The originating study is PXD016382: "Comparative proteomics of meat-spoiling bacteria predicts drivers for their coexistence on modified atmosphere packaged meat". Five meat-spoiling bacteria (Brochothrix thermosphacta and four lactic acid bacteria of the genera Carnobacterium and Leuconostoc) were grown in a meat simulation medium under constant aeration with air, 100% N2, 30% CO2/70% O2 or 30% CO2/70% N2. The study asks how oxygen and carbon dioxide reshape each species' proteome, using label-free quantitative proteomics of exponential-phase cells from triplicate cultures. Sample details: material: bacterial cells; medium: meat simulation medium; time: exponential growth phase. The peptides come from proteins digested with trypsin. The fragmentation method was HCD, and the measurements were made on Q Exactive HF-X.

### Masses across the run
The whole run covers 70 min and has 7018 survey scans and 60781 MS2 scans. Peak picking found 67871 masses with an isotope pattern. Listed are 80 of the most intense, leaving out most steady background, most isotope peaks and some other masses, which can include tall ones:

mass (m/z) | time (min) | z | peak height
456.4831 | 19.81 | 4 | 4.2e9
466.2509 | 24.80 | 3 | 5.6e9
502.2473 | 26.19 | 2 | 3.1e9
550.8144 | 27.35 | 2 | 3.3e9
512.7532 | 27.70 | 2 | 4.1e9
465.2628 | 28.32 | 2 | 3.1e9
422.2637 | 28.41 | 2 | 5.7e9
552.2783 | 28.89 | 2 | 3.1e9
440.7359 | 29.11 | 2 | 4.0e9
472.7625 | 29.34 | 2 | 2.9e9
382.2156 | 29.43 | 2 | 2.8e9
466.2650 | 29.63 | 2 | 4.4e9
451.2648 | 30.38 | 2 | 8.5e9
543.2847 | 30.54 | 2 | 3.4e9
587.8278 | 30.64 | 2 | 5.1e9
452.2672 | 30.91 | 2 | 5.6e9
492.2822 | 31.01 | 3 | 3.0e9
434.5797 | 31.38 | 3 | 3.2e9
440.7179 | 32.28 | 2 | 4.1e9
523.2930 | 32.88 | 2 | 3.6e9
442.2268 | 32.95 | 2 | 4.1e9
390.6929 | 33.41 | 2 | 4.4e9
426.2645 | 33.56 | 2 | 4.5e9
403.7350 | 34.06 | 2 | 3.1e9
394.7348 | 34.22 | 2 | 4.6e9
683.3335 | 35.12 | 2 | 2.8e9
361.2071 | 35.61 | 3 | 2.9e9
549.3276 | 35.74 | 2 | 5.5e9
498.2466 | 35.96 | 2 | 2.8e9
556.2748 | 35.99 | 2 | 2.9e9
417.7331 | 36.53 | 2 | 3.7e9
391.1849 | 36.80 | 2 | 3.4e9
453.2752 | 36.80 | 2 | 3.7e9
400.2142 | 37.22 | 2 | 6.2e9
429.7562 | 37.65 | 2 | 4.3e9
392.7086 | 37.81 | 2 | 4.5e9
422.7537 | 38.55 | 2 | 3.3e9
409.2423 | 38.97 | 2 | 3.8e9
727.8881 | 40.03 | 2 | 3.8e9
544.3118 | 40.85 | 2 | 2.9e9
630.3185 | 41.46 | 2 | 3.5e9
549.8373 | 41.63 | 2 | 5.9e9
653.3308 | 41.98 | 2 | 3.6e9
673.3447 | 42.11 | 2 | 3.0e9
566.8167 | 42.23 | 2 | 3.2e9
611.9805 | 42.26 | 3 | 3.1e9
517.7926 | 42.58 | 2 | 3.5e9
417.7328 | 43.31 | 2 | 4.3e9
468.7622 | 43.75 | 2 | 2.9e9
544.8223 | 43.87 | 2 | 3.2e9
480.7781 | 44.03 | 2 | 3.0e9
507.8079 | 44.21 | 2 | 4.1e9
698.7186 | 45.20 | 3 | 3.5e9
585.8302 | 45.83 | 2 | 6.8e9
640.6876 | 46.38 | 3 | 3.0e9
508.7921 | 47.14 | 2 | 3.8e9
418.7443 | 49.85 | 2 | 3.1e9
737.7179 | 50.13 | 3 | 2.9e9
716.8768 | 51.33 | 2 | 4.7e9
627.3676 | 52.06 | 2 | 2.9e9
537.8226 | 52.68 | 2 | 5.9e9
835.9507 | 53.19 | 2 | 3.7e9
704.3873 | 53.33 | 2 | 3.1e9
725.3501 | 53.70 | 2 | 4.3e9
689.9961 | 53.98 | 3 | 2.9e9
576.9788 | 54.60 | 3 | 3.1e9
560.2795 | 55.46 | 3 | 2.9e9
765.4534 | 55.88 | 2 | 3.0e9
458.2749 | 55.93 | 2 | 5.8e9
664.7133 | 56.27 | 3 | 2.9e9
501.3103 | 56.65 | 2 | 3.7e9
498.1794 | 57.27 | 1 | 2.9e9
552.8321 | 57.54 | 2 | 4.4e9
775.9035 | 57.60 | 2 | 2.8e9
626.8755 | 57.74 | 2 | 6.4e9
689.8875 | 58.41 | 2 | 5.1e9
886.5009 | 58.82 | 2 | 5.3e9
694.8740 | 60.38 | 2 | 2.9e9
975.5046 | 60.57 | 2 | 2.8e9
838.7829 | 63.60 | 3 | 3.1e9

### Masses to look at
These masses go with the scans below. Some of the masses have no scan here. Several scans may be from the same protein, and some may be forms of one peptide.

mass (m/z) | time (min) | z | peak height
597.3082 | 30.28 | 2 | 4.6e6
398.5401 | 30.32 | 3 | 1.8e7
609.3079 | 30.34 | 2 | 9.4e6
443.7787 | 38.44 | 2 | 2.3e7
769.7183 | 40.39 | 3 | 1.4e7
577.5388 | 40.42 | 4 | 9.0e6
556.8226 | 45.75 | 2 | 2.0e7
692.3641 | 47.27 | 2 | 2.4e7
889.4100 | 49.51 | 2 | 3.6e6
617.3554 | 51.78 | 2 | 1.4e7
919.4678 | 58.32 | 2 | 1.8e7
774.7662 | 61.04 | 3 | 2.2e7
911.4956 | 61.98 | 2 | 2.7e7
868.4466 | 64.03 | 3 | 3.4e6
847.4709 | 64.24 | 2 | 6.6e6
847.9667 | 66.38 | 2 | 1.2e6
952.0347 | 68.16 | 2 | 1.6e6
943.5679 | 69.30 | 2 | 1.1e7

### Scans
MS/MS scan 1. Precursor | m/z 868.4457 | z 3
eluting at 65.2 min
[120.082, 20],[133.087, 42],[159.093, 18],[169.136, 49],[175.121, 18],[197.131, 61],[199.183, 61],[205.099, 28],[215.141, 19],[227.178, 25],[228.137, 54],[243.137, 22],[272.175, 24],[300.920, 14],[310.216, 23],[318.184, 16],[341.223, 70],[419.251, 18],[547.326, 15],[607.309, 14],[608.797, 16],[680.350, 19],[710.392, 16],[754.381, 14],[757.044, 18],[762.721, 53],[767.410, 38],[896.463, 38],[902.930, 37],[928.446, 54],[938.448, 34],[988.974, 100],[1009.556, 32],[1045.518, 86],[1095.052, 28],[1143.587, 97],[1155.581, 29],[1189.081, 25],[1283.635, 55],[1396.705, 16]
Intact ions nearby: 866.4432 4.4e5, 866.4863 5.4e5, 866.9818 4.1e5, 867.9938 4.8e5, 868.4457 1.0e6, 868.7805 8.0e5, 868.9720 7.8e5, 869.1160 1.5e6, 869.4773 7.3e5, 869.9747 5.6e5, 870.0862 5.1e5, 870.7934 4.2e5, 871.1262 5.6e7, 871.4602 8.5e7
Possible sequences:
  FGLPVITATQMLDSMEENPRPTR (0.90)
Fragment matches: immonium F = 120.082, y1 = 175.121, b2 = 205.099, internal-LPV = 310.216, b3 = 318.184, y10^2 = 608.797, y20^3 = 762.721, y15^2 = 902.930, y16^2 = 938.448, y17^2 = 988.974, y18^2 = 1045.518, y19^2 = 1095.052, y20^2 = 1143.587, b21-18^2 = 1155.581

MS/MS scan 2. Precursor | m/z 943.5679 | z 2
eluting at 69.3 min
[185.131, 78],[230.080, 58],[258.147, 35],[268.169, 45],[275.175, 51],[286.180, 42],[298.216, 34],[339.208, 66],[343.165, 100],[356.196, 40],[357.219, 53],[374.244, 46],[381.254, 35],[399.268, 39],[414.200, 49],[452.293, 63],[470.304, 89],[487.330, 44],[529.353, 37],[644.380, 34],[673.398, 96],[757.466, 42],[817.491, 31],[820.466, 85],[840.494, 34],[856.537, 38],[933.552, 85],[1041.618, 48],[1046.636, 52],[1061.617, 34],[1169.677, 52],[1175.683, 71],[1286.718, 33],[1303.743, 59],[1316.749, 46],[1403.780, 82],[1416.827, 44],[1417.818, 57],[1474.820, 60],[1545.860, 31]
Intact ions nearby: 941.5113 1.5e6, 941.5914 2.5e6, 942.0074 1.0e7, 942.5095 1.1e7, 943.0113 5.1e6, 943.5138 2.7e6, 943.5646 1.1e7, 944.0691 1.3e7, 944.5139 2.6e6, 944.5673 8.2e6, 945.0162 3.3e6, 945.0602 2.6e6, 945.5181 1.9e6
Possible sequences:
  LALTALQEILFGELVQK (0.99)
Fragment matches: b2 = 185.131, y2-17 = 258.147, internal-ALT-18 = 268.169, y2 = 275.175, internal-ALT = 286.180, b3 = 298.216, y3-17 = 357.219, y3 = 374.244, b4-18 = 381.254, b4 = 399.268, b5-18 = 452.293, b5 = 470.304, y4 = 487.330, y6 = 673.398, y7 = 820.466, b8 = 840.494, y8 = 933.552, y9 = 1046.636, y10 = 1175.683, y11-17 = 1286.718, y11 = 1303.743, y12 = 1416.827
Probably co-isolated: NDLAASFQNAVIDALLGR (2+), giving b2 = 230.080, b3 = 343.165, b4 = 414.200, y5 = 529.353, y6 = 644.380, y7 = 757.466, y8 = 856.537, y10 = 1041.618, y11 = 1169.677, y12 = 1316.749, y13 = 1403.780, y14 = 1474.820, y15 = 1545.860

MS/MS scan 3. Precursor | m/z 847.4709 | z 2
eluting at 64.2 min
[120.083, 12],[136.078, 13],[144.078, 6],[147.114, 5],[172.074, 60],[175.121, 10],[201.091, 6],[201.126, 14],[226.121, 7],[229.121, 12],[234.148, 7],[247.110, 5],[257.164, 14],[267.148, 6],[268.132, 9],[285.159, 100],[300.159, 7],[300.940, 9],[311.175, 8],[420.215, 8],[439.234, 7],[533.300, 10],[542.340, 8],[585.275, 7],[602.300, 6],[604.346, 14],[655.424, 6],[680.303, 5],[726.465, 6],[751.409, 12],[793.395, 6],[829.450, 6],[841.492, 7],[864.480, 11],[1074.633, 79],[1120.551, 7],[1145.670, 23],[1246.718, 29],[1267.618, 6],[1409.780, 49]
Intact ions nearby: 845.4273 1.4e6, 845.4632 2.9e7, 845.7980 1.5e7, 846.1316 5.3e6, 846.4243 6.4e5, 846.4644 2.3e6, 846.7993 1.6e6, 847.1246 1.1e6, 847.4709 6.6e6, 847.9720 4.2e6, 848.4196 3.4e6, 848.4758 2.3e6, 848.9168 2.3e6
Possible sequences:
  NGIYTAPILFALADSK (0.99)
Fragment matches: immonium F = 120.083, immonium Y = 136.078, a2 = 144.078, y1 = 147.114, b2 = 172.074, y2 = 234.148, a3 = 257.164, b3-18 = 267.148, b3-17 = 268.132, b3 = 285.159, internal-LAD = 300.159, y4 = 420.215, y5 = 533.300, internal-PILFA = 542.340, b6-18 = 602.300, internal-PILFAL = 655.424, y7 = 751.409, y10 = 1074.633, y11 = 1145.670, y12 = 1246.718, y13 = 1409.780

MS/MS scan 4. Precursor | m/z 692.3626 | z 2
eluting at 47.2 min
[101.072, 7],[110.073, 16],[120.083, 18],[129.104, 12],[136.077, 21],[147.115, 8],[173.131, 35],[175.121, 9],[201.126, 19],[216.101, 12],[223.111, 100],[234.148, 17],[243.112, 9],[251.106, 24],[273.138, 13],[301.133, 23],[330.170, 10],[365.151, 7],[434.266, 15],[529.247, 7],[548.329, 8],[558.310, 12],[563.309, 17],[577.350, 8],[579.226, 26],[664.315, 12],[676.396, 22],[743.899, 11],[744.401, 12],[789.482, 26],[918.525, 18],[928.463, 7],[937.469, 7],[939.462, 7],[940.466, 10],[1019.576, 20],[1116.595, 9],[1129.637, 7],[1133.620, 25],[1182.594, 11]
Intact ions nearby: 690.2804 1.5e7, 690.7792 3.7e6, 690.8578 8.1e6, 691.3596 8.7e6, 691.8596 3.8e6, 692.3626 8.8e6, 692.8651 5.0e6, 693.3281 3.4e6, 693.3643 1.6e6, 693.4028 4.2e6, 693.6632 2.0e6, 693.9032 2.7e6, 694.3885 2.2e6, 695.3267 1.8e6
Possible sequences:
  SYNTELLETVSK (0.99)
Fragment matches: y1-18 = 129.104, immonium Y = 136.077, y1 = 147.115, internal-TV-28 = 173.131, internal-TV = 201.126, internal-NT = 216.101, a2 = 223.111, y2 = 234.148, b2 = 251.106, internal-ETV = 330.170, b3 = 365.151, y4 = 434.266, y10-18^2 = 558.310, y5 = 563.309, y6 = 676.396, y7 = 789.482, y8 = 918.525, y9 = 1019.576, y10-17 = 1116.595, y10 = 1133.620

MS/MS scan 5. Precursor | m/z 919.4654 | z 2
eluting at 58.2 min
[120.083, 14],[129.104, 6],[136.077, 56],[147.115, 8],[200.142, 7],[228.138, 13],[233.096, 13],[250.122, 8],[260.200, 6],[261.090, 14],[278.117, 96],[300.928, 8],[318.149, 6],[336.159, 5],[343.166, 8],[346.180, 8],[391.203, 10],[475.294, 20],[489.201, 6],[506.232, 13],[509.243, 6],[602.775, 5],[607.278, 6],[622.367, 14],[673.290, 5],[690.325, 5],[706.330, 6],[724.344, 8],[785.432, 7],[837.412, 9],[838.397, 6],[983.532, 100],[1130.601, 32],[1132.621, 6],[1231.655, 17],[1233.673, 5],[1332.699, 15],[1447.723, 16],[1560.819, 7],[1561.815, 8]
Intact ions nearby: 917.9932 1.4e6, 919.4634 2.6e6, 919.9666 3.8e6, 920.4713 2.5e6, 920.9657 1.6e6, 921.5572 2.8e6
Possible sequences:
  YNLDTTFPTYFSQIK (0.99)
Fragment matches: immonium F = 120.083, y1-18 = 129.104, immonium Y = 136.077, y1 = 147.115, internal-NL-28 = 200.142, internal-NL = 228.138, a2 = 250.122, y2 = 260.200, b2-17 = 261.090, b2 = 278.117, internal-NLD = 343.166, internal-TFP = 346.180, b3 = 391.203, y4 = 475.294, b4-17 = 489.201, b4 = 506.232, internal-FPTY = 509.243, b5 = 607.278, y5 = 622.367, b6-18 = 690.325, internal-PTYFSQ = 724.344, y6 = 785.432, y8 = 983.532, y9 = 1130.601, y10 = 1231.655, y11 = 1332.699, y12 = 1447.723, y13 = 1560.819, y13 isotope = 1561.815

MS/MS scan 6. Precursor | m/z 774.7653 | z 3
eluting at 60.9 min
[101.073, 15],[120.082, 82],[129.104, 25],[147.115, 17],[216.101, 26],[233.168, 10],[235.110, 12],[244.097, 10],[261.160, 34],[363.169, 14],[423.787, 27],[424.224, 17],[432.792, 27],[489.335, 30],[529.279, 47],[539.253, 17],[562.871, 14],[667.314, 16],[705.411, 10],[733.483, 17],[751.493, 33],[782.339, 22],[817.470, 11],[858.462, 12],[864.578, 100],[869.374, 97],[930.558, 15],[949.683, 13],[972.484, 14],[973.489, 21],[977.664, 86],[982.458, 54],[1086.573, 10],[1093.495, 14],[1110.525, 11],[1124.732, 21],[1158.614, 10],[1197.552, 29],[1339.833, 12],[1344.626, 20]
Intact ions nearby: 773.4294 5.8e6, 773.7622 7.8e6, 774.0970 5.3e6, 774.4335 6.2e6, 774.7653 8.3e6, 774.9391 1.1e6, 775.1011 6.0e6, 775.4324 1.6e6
Possible sequences:
  LVRPALTLIFSQLSDQDYNK picked at isotope +1 (0.99)
Fragment matches: immonium Q = 101.073, immonium F = 120.082, y1-18 = 129.104, y1 = 147.115, internal-SQ = 216.101, internal-FS = 235.110, internal-DQ = 244.097, y2 = 261.160, internal-FSQ = 363.169, b8-18^2 = 423.787, y3 = 424.224, b8^2 = 432.792, b9^2 = 489.335, y4 = 539.253, b10^2 = 562.871, y5 = 667.314, b7-18 = 733.483, b7 = 751.493, y6 = 782.339, b8 = 864.578, y7 = 869.374, b9 = 977.664, y8 = 982.458, y9-17 = 1093.495, y9 = 1110.525, b10 = 1124.732, y10 = 1197.552, b12 = 1339.833, y11 = 1344.626

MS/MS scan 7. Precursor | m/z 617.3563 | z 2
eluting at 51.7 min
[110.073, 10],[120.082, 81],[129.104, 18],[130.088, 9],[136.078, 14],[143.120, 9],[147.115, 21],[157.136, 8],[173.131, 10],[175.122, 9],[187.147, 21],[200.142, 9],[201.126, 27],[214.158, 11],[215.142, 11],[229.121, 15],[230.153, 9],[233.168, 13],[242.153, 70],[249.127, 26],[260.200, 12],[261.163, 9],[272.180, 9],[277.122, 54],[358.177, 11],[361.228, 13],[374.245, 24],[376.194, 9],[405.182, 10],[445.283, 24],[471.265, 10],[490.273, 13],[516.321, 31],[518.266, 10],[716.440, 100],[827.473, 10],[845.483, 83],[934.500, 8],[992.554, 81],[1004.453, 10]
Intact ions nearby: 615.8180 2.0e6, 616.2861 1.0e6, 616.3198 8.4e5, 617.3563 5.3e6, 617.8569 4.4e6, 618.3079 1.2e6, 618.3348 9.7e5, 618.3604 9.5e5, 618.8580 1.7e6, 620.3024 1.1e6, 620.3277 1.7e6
Possible sequences:
  AGIFEVTAANIK (0.99)
Fragment matches: immonium F = 120.082, y1-18 = 129.104, y1-17 = 130.088, y1 = 147.115, internal-VT-28 = 173.131, internal-VT = 201.126, a3 = 214.158, internal-EV = 229.121, internal-IF-28 = 233.168, b3 = 242.153, internal-FE-28 = 249.127, y2 = 260.200, internal-IF = 261.163, internal-FE = 277.122, internal-TAAN = 358.177, y3 = 374.245, internal-FEV = 376.194, y4 = 445.283, a5 = 490.273, y5 = 516.321, b5 = 518.266, y7 = 716.440, y8-18 = 827.473, y8 = 845.483, y9 = 992.554

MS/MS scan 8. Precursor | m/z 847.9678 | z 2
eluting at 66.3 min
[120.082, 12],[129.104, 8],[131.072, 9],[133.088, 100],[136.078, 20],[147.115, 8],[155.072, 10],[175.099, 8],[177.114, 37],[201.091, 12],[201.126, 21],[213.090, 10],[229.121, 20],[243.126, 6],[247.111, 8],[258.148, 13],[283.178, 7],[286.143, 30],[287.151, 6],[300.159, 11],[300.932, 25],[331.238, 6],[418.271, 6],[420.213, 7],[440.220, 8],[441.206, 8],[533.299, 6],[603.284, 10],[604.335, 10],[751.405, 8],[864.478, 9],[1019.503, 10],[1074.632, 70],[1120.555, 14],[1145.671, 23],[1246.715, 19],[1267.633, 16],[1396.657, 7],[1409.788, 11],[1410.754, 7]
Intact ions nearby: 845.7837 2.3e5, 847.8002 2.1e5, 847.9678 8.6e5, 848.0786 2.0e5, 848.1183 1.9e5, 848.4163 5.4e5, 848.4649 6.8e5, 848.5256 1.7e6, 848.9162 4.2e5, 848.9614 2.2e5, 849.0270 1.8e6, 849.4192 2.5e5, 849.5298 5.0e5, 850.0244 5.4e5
Relative to scan 3, the neutral mass is about 0.99 Da heavier. Recurring here: scan 3's y1, y4, y5, y7, y10, y11, y12 and y13.
Possible sequences:
  N[Deamidated]GIYTAPILFALADSK (0.95)
Fragment matches: immonium F = 120.082, y1-18 = 129.104, immonium Y = 136.078, y1 = 147.115, a3 = 258.148, b3 = 286.143, internal-LAD = 300.159, y4 = 420.213, y5 = 533.299, b6-18 = 603.284, y6 = 604.335, y7 = 751.405, y10 = 1074.632, y11 = 1145.671, y12 = 1246.715, y13 = 1409.788

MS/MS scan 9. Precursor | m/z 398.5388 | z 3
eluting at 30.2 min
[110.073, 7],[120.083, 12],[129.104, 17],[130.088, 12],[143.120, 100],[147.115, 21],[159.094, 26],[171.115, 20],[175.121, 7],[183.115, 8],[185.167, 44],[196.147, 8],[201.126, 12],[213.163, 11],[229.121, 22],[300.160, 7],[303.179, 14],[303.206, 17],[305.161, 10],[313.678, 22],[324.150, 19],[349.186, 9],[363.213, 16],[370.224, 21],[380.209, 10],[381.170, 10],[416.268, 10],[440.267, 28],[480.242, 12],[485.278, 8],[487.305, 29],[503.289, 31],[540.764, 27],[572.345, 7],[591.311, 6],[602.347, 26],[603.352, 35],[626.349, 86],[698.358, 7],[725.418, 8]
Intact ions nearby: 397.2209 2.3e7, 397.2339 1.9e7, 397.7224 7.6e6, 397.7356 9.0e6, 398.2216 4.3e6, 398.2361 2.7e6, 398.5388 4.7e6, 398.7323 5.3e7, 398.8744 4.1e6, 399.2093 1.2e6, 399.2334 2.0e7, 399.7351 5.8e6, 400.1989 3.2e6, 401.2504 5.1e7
Possible sequences:
  LTRPDDFSSR (0.90)
Fragment matches: immonium F = 120.083, y1 = 175.121, y3 = 349.186, y9^2 = 540.764, b6 = 698.358

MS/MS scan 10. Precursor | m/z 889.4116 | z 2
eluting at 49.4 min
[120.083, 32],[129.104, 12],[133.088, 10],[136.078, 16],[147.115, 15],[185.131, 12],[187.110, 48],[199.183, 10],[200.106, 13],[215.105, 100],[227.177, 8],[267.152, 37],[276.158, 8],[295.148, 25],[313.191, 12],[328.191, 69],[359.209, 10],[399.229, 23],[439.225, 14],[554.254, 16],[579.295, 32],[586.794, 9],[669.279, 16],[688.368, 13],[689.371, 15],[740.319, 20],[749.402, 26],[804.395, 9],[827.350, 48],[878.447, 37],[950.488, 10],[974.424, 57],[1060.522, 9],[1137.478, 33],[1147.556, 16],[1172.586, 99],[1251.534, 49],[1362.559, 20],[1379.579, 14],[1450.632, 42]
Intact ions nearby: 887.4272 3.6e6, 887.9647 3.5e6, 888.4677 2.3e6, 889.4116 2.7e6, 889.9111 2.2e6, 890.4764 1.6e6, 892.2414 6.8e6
Possible sequences:
  DVIAQNYFSADDYEK (0.99)
Fragment matches: immonium F = 120.083, y1-18 = 129.104, immonium Y = 136.078, y1 = 147.115, internal-IA = 185.131, a2 = 187.110, internal-AQ = 200.106, b2 = 215.105, y2 = 276.158, internal-IAQ = 313.191, b3 = 328.191, b4 = 399.229, y3 = 439.225, y4 = 554.254, y5 = 669.279, y6 = 740.319, b7 = 804.395, y7 = 827.350, y8 = 974.424, y9 = 1137.478, y10 = 1251.534, y11-17 = 1362.559, y11 = 1379.579, y12 = 1450.632

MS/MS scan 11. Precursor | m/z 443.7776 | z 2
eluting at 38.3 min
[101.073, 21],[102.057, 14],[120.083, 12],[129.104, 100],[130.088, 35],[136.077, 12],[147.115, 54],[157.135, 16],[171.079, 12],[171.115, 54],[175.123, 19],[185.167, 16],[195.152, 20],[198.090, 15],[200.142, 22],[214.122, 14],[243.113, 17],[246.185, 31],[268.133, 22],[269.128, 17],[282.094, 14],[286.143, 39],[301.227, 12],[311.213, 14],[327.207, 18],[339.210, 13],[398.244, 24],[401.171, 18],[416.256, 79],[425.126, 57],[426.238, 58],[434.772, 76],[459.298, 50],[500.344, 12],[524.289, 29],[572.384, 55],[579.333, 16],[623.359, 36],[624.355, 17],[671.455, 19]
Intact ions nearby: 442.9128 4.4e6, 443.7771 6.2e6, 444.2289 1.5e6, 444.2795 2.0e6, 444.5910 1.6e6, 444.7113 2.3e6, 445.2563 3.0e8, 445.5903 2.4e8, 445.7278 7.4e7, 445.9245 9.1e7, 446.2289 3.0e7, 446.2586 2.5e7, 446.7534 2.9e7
Possible sequences:
  QSVINVVK (0.99)
Fragment matches: a1 = 101.073, y1-18 = 129.104, y1-17 = 130.088, y1 = 147.115, b2-18 = 198.090, y2 = 246.185, internal-VIN = 327.207, prec-18^2 = 434.772, y4 = 459.298, b5-18 = 524.289, y5 = 572.384, b6-18 = 623.359, y6 = 671.455

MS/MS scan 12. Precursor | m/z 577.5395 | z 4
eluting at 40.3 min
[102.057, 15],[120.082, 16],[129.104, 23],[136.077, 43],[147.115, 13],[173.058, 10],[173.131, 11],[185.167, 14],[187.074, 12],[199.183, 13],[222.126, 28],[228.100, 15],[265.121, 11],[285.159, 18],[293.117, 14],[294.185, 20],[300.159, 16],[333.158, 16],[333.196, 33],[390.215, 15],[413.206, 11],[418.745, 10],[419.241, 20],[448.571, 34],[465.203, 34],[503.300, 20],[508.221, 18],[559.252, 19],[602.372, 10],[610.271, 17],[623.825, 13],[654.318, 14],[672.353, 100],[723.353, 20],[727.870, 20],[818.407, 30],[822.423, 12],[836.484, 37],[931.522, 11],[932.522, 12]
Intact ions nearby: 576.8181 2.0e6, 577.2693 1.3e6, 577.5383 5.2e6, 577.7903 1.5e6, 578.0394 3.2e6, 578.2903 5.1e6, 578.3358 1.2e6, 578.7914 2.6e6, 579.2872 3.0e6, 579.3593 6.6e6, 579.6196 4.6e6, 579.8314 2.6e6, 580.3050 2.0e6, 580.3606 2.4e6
Possible sequences:
  DGTGELVYEPSGHEPHVIAGSR (0.90)
Fragment matches: immonium E = 102.057, immonium Y = 136.077, b2 = 173.058, internal-GE = 187.074, internal-YE-28 = 265.121, internal-YE = 293.117, internal-GEL = 300.159, y4 = 390.215, y8^2 = 418.745, y13^3 = 448.571, y5 = 503.300, internal-PSGHE = 508.221, y6 = 602.372, y12^2 = 623.825, b7-18 = 654.318, y13^2 = 672.353, y14-18^2 = 727.870, y15^2 = 818.407, y8 = 836.484

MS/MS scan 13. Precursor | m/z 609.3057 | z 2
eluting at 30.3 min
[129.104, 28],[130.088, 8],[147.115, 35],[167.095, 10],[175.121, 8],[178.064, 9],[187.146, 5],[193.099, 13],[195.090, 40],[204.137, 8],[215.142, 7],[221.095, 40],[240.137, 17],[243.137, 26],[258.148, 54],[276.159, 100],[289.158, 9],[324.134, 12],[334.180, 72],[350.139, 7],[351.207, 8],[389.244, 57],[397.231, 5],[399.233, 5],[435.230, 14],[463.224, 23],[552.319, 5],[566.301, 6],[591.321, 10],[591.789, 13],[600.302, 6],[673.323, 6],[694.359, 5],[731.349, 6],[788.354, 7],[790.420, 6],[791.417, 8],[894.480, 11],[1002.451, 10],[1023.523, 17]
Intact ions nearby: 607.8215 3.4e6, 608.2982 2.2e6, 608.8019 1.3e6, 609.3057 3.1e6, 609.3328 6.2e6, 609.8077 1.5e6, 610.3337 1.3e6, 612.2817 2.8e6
Possible sequences:
  GHESIQSQFGK (0.99)
Fragment matches: y1-18 = 129.104, y1-17 = 130.088, y1 = 147.115, a2 = 167.095, b2 = 195.090, y2 = 204.137, b3 = 324.134, y3-17 = 334.180, y3 = 351.207, y5 = 566.301, prec-18^2 = 600.302, y6 = 694.359, y7-17 = 790.420, y8 = 894.480, y9 = 1023.523

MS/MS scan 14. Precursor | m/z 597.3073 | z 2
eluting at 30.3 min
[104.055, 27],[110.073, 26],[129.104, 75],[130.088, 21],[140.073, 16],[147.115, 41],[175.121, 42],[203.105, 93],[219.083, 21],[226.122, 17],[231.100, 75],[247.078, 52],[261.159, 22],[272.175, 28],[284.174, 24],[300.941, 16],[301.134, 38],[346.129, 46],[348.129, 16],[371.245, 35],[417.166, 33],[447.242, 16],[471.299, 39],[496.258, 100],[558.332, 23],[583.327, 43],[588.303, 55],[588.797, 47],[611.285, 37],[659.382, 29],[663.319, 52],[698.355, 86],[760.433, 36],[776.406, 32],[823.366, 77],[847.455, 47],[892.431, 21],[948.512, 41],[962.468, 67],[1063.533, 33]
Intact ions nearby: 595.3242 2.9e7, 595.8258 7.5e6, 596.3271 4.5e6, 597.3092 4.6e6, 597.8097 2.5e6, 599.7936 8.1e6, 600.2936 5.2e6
Possible sequences:
  LTRPDDFSSR (0.90)
Fragment matches: y1 = 175.121, b3 = 371.245, y4 = 496.258, b5 = 583.327, prec-18^2 = 588.303, prec-17^2 = 588.797, y5 = 611.285, b6 = 698.355, y7 = 823.366

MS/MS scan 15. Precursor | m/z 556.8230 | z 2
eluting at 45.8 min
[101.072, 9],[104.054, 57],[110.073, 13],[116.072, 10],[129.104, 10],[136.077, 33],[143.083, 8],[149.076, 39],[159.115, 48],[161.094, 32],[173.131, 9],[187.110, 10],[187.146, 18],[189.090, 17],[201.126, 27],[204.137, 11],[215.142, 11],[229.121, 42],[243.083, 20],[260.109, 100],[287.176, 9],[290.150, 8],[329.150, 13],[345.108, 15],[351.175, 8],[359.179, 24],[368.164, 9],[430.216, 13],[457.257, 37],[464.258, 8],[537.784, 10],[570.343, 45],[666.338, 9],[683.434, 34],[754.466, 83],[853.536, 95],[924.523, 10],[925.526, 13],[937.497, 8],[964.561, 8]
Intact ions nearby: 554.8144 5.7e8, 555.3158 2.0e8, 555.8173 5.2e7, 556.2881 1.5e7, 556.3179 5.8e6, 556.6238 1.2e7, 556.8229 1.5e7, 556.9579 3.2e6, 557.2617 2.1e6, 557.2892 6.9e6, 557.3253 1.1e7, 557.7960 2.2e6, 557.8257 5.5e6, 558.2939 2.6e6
Possible sequences:
  MQVAIIGAGPR (0.99)
Fragment matches: immonium Q = 101.072, immonium M = 104.054, b2-17 = 243.083, b2 = 260.109, b3 = 359.179, b4 = 430.216, y5 = 457.257, y6 = 570.343, y7 = 683.434, y8 = 754.466, y9 = 853.536, y10-17 = 964.561
Probably co-isolated: TSLYQHGTLAMLM[Oxidation]GK (3+), giving b2 = 189.090, y2 = 204.137, y3 = 351.175, y4 = 464.258, y6 = 666.338, y9 = 937.497

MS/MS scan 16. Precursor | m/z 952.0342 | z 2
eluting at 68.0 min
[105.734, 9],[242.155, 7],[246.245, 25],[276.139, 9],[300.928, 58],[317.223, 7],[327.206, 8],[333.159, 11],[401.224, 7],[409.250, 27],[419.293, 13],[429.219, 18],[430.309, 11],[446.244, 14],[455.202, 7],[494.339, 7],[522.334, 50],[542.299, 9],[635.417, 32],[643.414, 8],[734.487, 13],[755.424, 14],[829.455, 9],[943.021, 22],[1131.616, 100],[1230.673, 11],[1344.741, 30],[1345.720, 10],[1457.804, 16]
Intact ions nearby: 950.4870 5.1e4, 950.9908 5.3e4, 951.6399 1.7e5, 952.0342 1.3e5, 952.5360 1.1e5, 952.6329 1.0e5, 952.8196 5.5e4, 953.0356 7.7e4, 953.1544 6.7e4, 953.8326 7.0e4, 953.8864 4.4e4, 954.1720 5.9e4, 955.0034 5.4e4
Possible sequences:
  QFGLINVPEFDIELIR (0.90)
Fragment matches: b2 = 276.139, internal-INV = 327.206, b3 = 333.159, b4-17 = 429.219, b4 = 446.244, b5-17 = 542.299, y5 = 643.414, b7-17 = 755.424, prec-18^2 = 943.021, y9 = 1131.616, y10 = 1230.673, y11 = 1344.741, y12 = 1457.804

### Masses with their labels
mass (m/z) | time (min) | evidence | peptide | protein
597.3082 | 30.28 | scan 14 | LTRPDDFSSR | FAD/NAD(P)-binding protein (A0ABS7V1Y4)
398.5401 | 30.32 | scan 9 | LTRPDDFSSR | FAD/NAD(P)-binding protein (A0ABS7V1Y4)
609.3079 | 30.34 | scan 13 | GHESIQSQFGK | Polyprenyl synthetase family protein (A0ABS7V1S7)
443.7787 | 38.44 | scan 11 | QSVINVVK | a variant or close relative of FAD/NAD(P)-binding protein (A0ABS7V1Y4)
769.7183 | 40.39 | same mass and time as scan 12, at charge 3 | DGTGELVYEPSGHEPHVIAGSR | FAD/NAD(P)-binding protein (A0ABS7V1Y4)
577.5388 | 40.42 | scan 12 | DGTGELVYEPSGHEPHVIAGSR | FAD/NAD(P)-binding protein (A0ABS7V1Y4)
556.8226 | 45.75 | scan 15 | MQVAIIGAGPR | FAD/NAD(P)-binding protein (A0ABS7V1Y4)
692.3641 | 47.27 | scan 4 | SYNTELLETVSK | Polyprenyl synthetase family protein (A0ABS7V1S7)
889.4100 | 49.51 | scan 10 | DVIAQNYFSADDYEK | FAD/NAD(P)-binding protein (A0ABS7V1Y4)
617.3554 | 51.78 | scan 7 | AGIFEVTAANIK | FAD/NAD(P)-binding protein (A0ABS7V1Y4)
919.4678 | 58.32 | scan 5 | YNLDTTFPTYFSQIK | Polyprenyl synthetase family protein (A0ABS7V1S7)
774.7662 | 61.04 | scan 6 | LVRPALTLIFSQLSDQDYNK picked at isotope +1 | Polyprenyl synthetase family protein (A0ABS7V1S7)
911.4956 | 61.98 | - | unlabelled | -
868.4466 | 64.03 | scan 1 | FGLPVITATQMLDSMEENPRPTR | pyk
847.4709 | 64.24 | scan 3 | NGIYTAPILFALADSK | Polyprenyl synthetase family protein (A0ABS7V1S7)
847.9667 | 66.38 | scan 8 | N[Deamidated]GIYTAPILFALADSK | Polyprenyl synthetase family protein (A0ABS7V1S7)
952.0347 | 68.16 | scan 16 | QFGLINVPEFDIELIR | FAD/NAD(P)-binding protein (A0ABS7V1Y4)
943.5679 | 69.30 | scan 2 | LALTALQEILFGELVQK | Polyprenyl synthetase family protein (A0ABS7V1S7)

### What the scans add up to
- Scans 2, 3, 4, 5, 6, 8 and 13: 6 peptides of Polyprenyl synthetase family protein (KIJ07_01525, A0ABS7V1S7). These scans cover residues 51-70, 101-111, 140-156, 160-174, 194-205 and 242-257 of its 332 residues.
- Scans 7, 9, 10, 11, 12, 14, 15 and 16: 7 peptides of FAD/NAD(P)-binding protein (KIJ07_00755, A0ABS7V1Y4) or of its close relatives.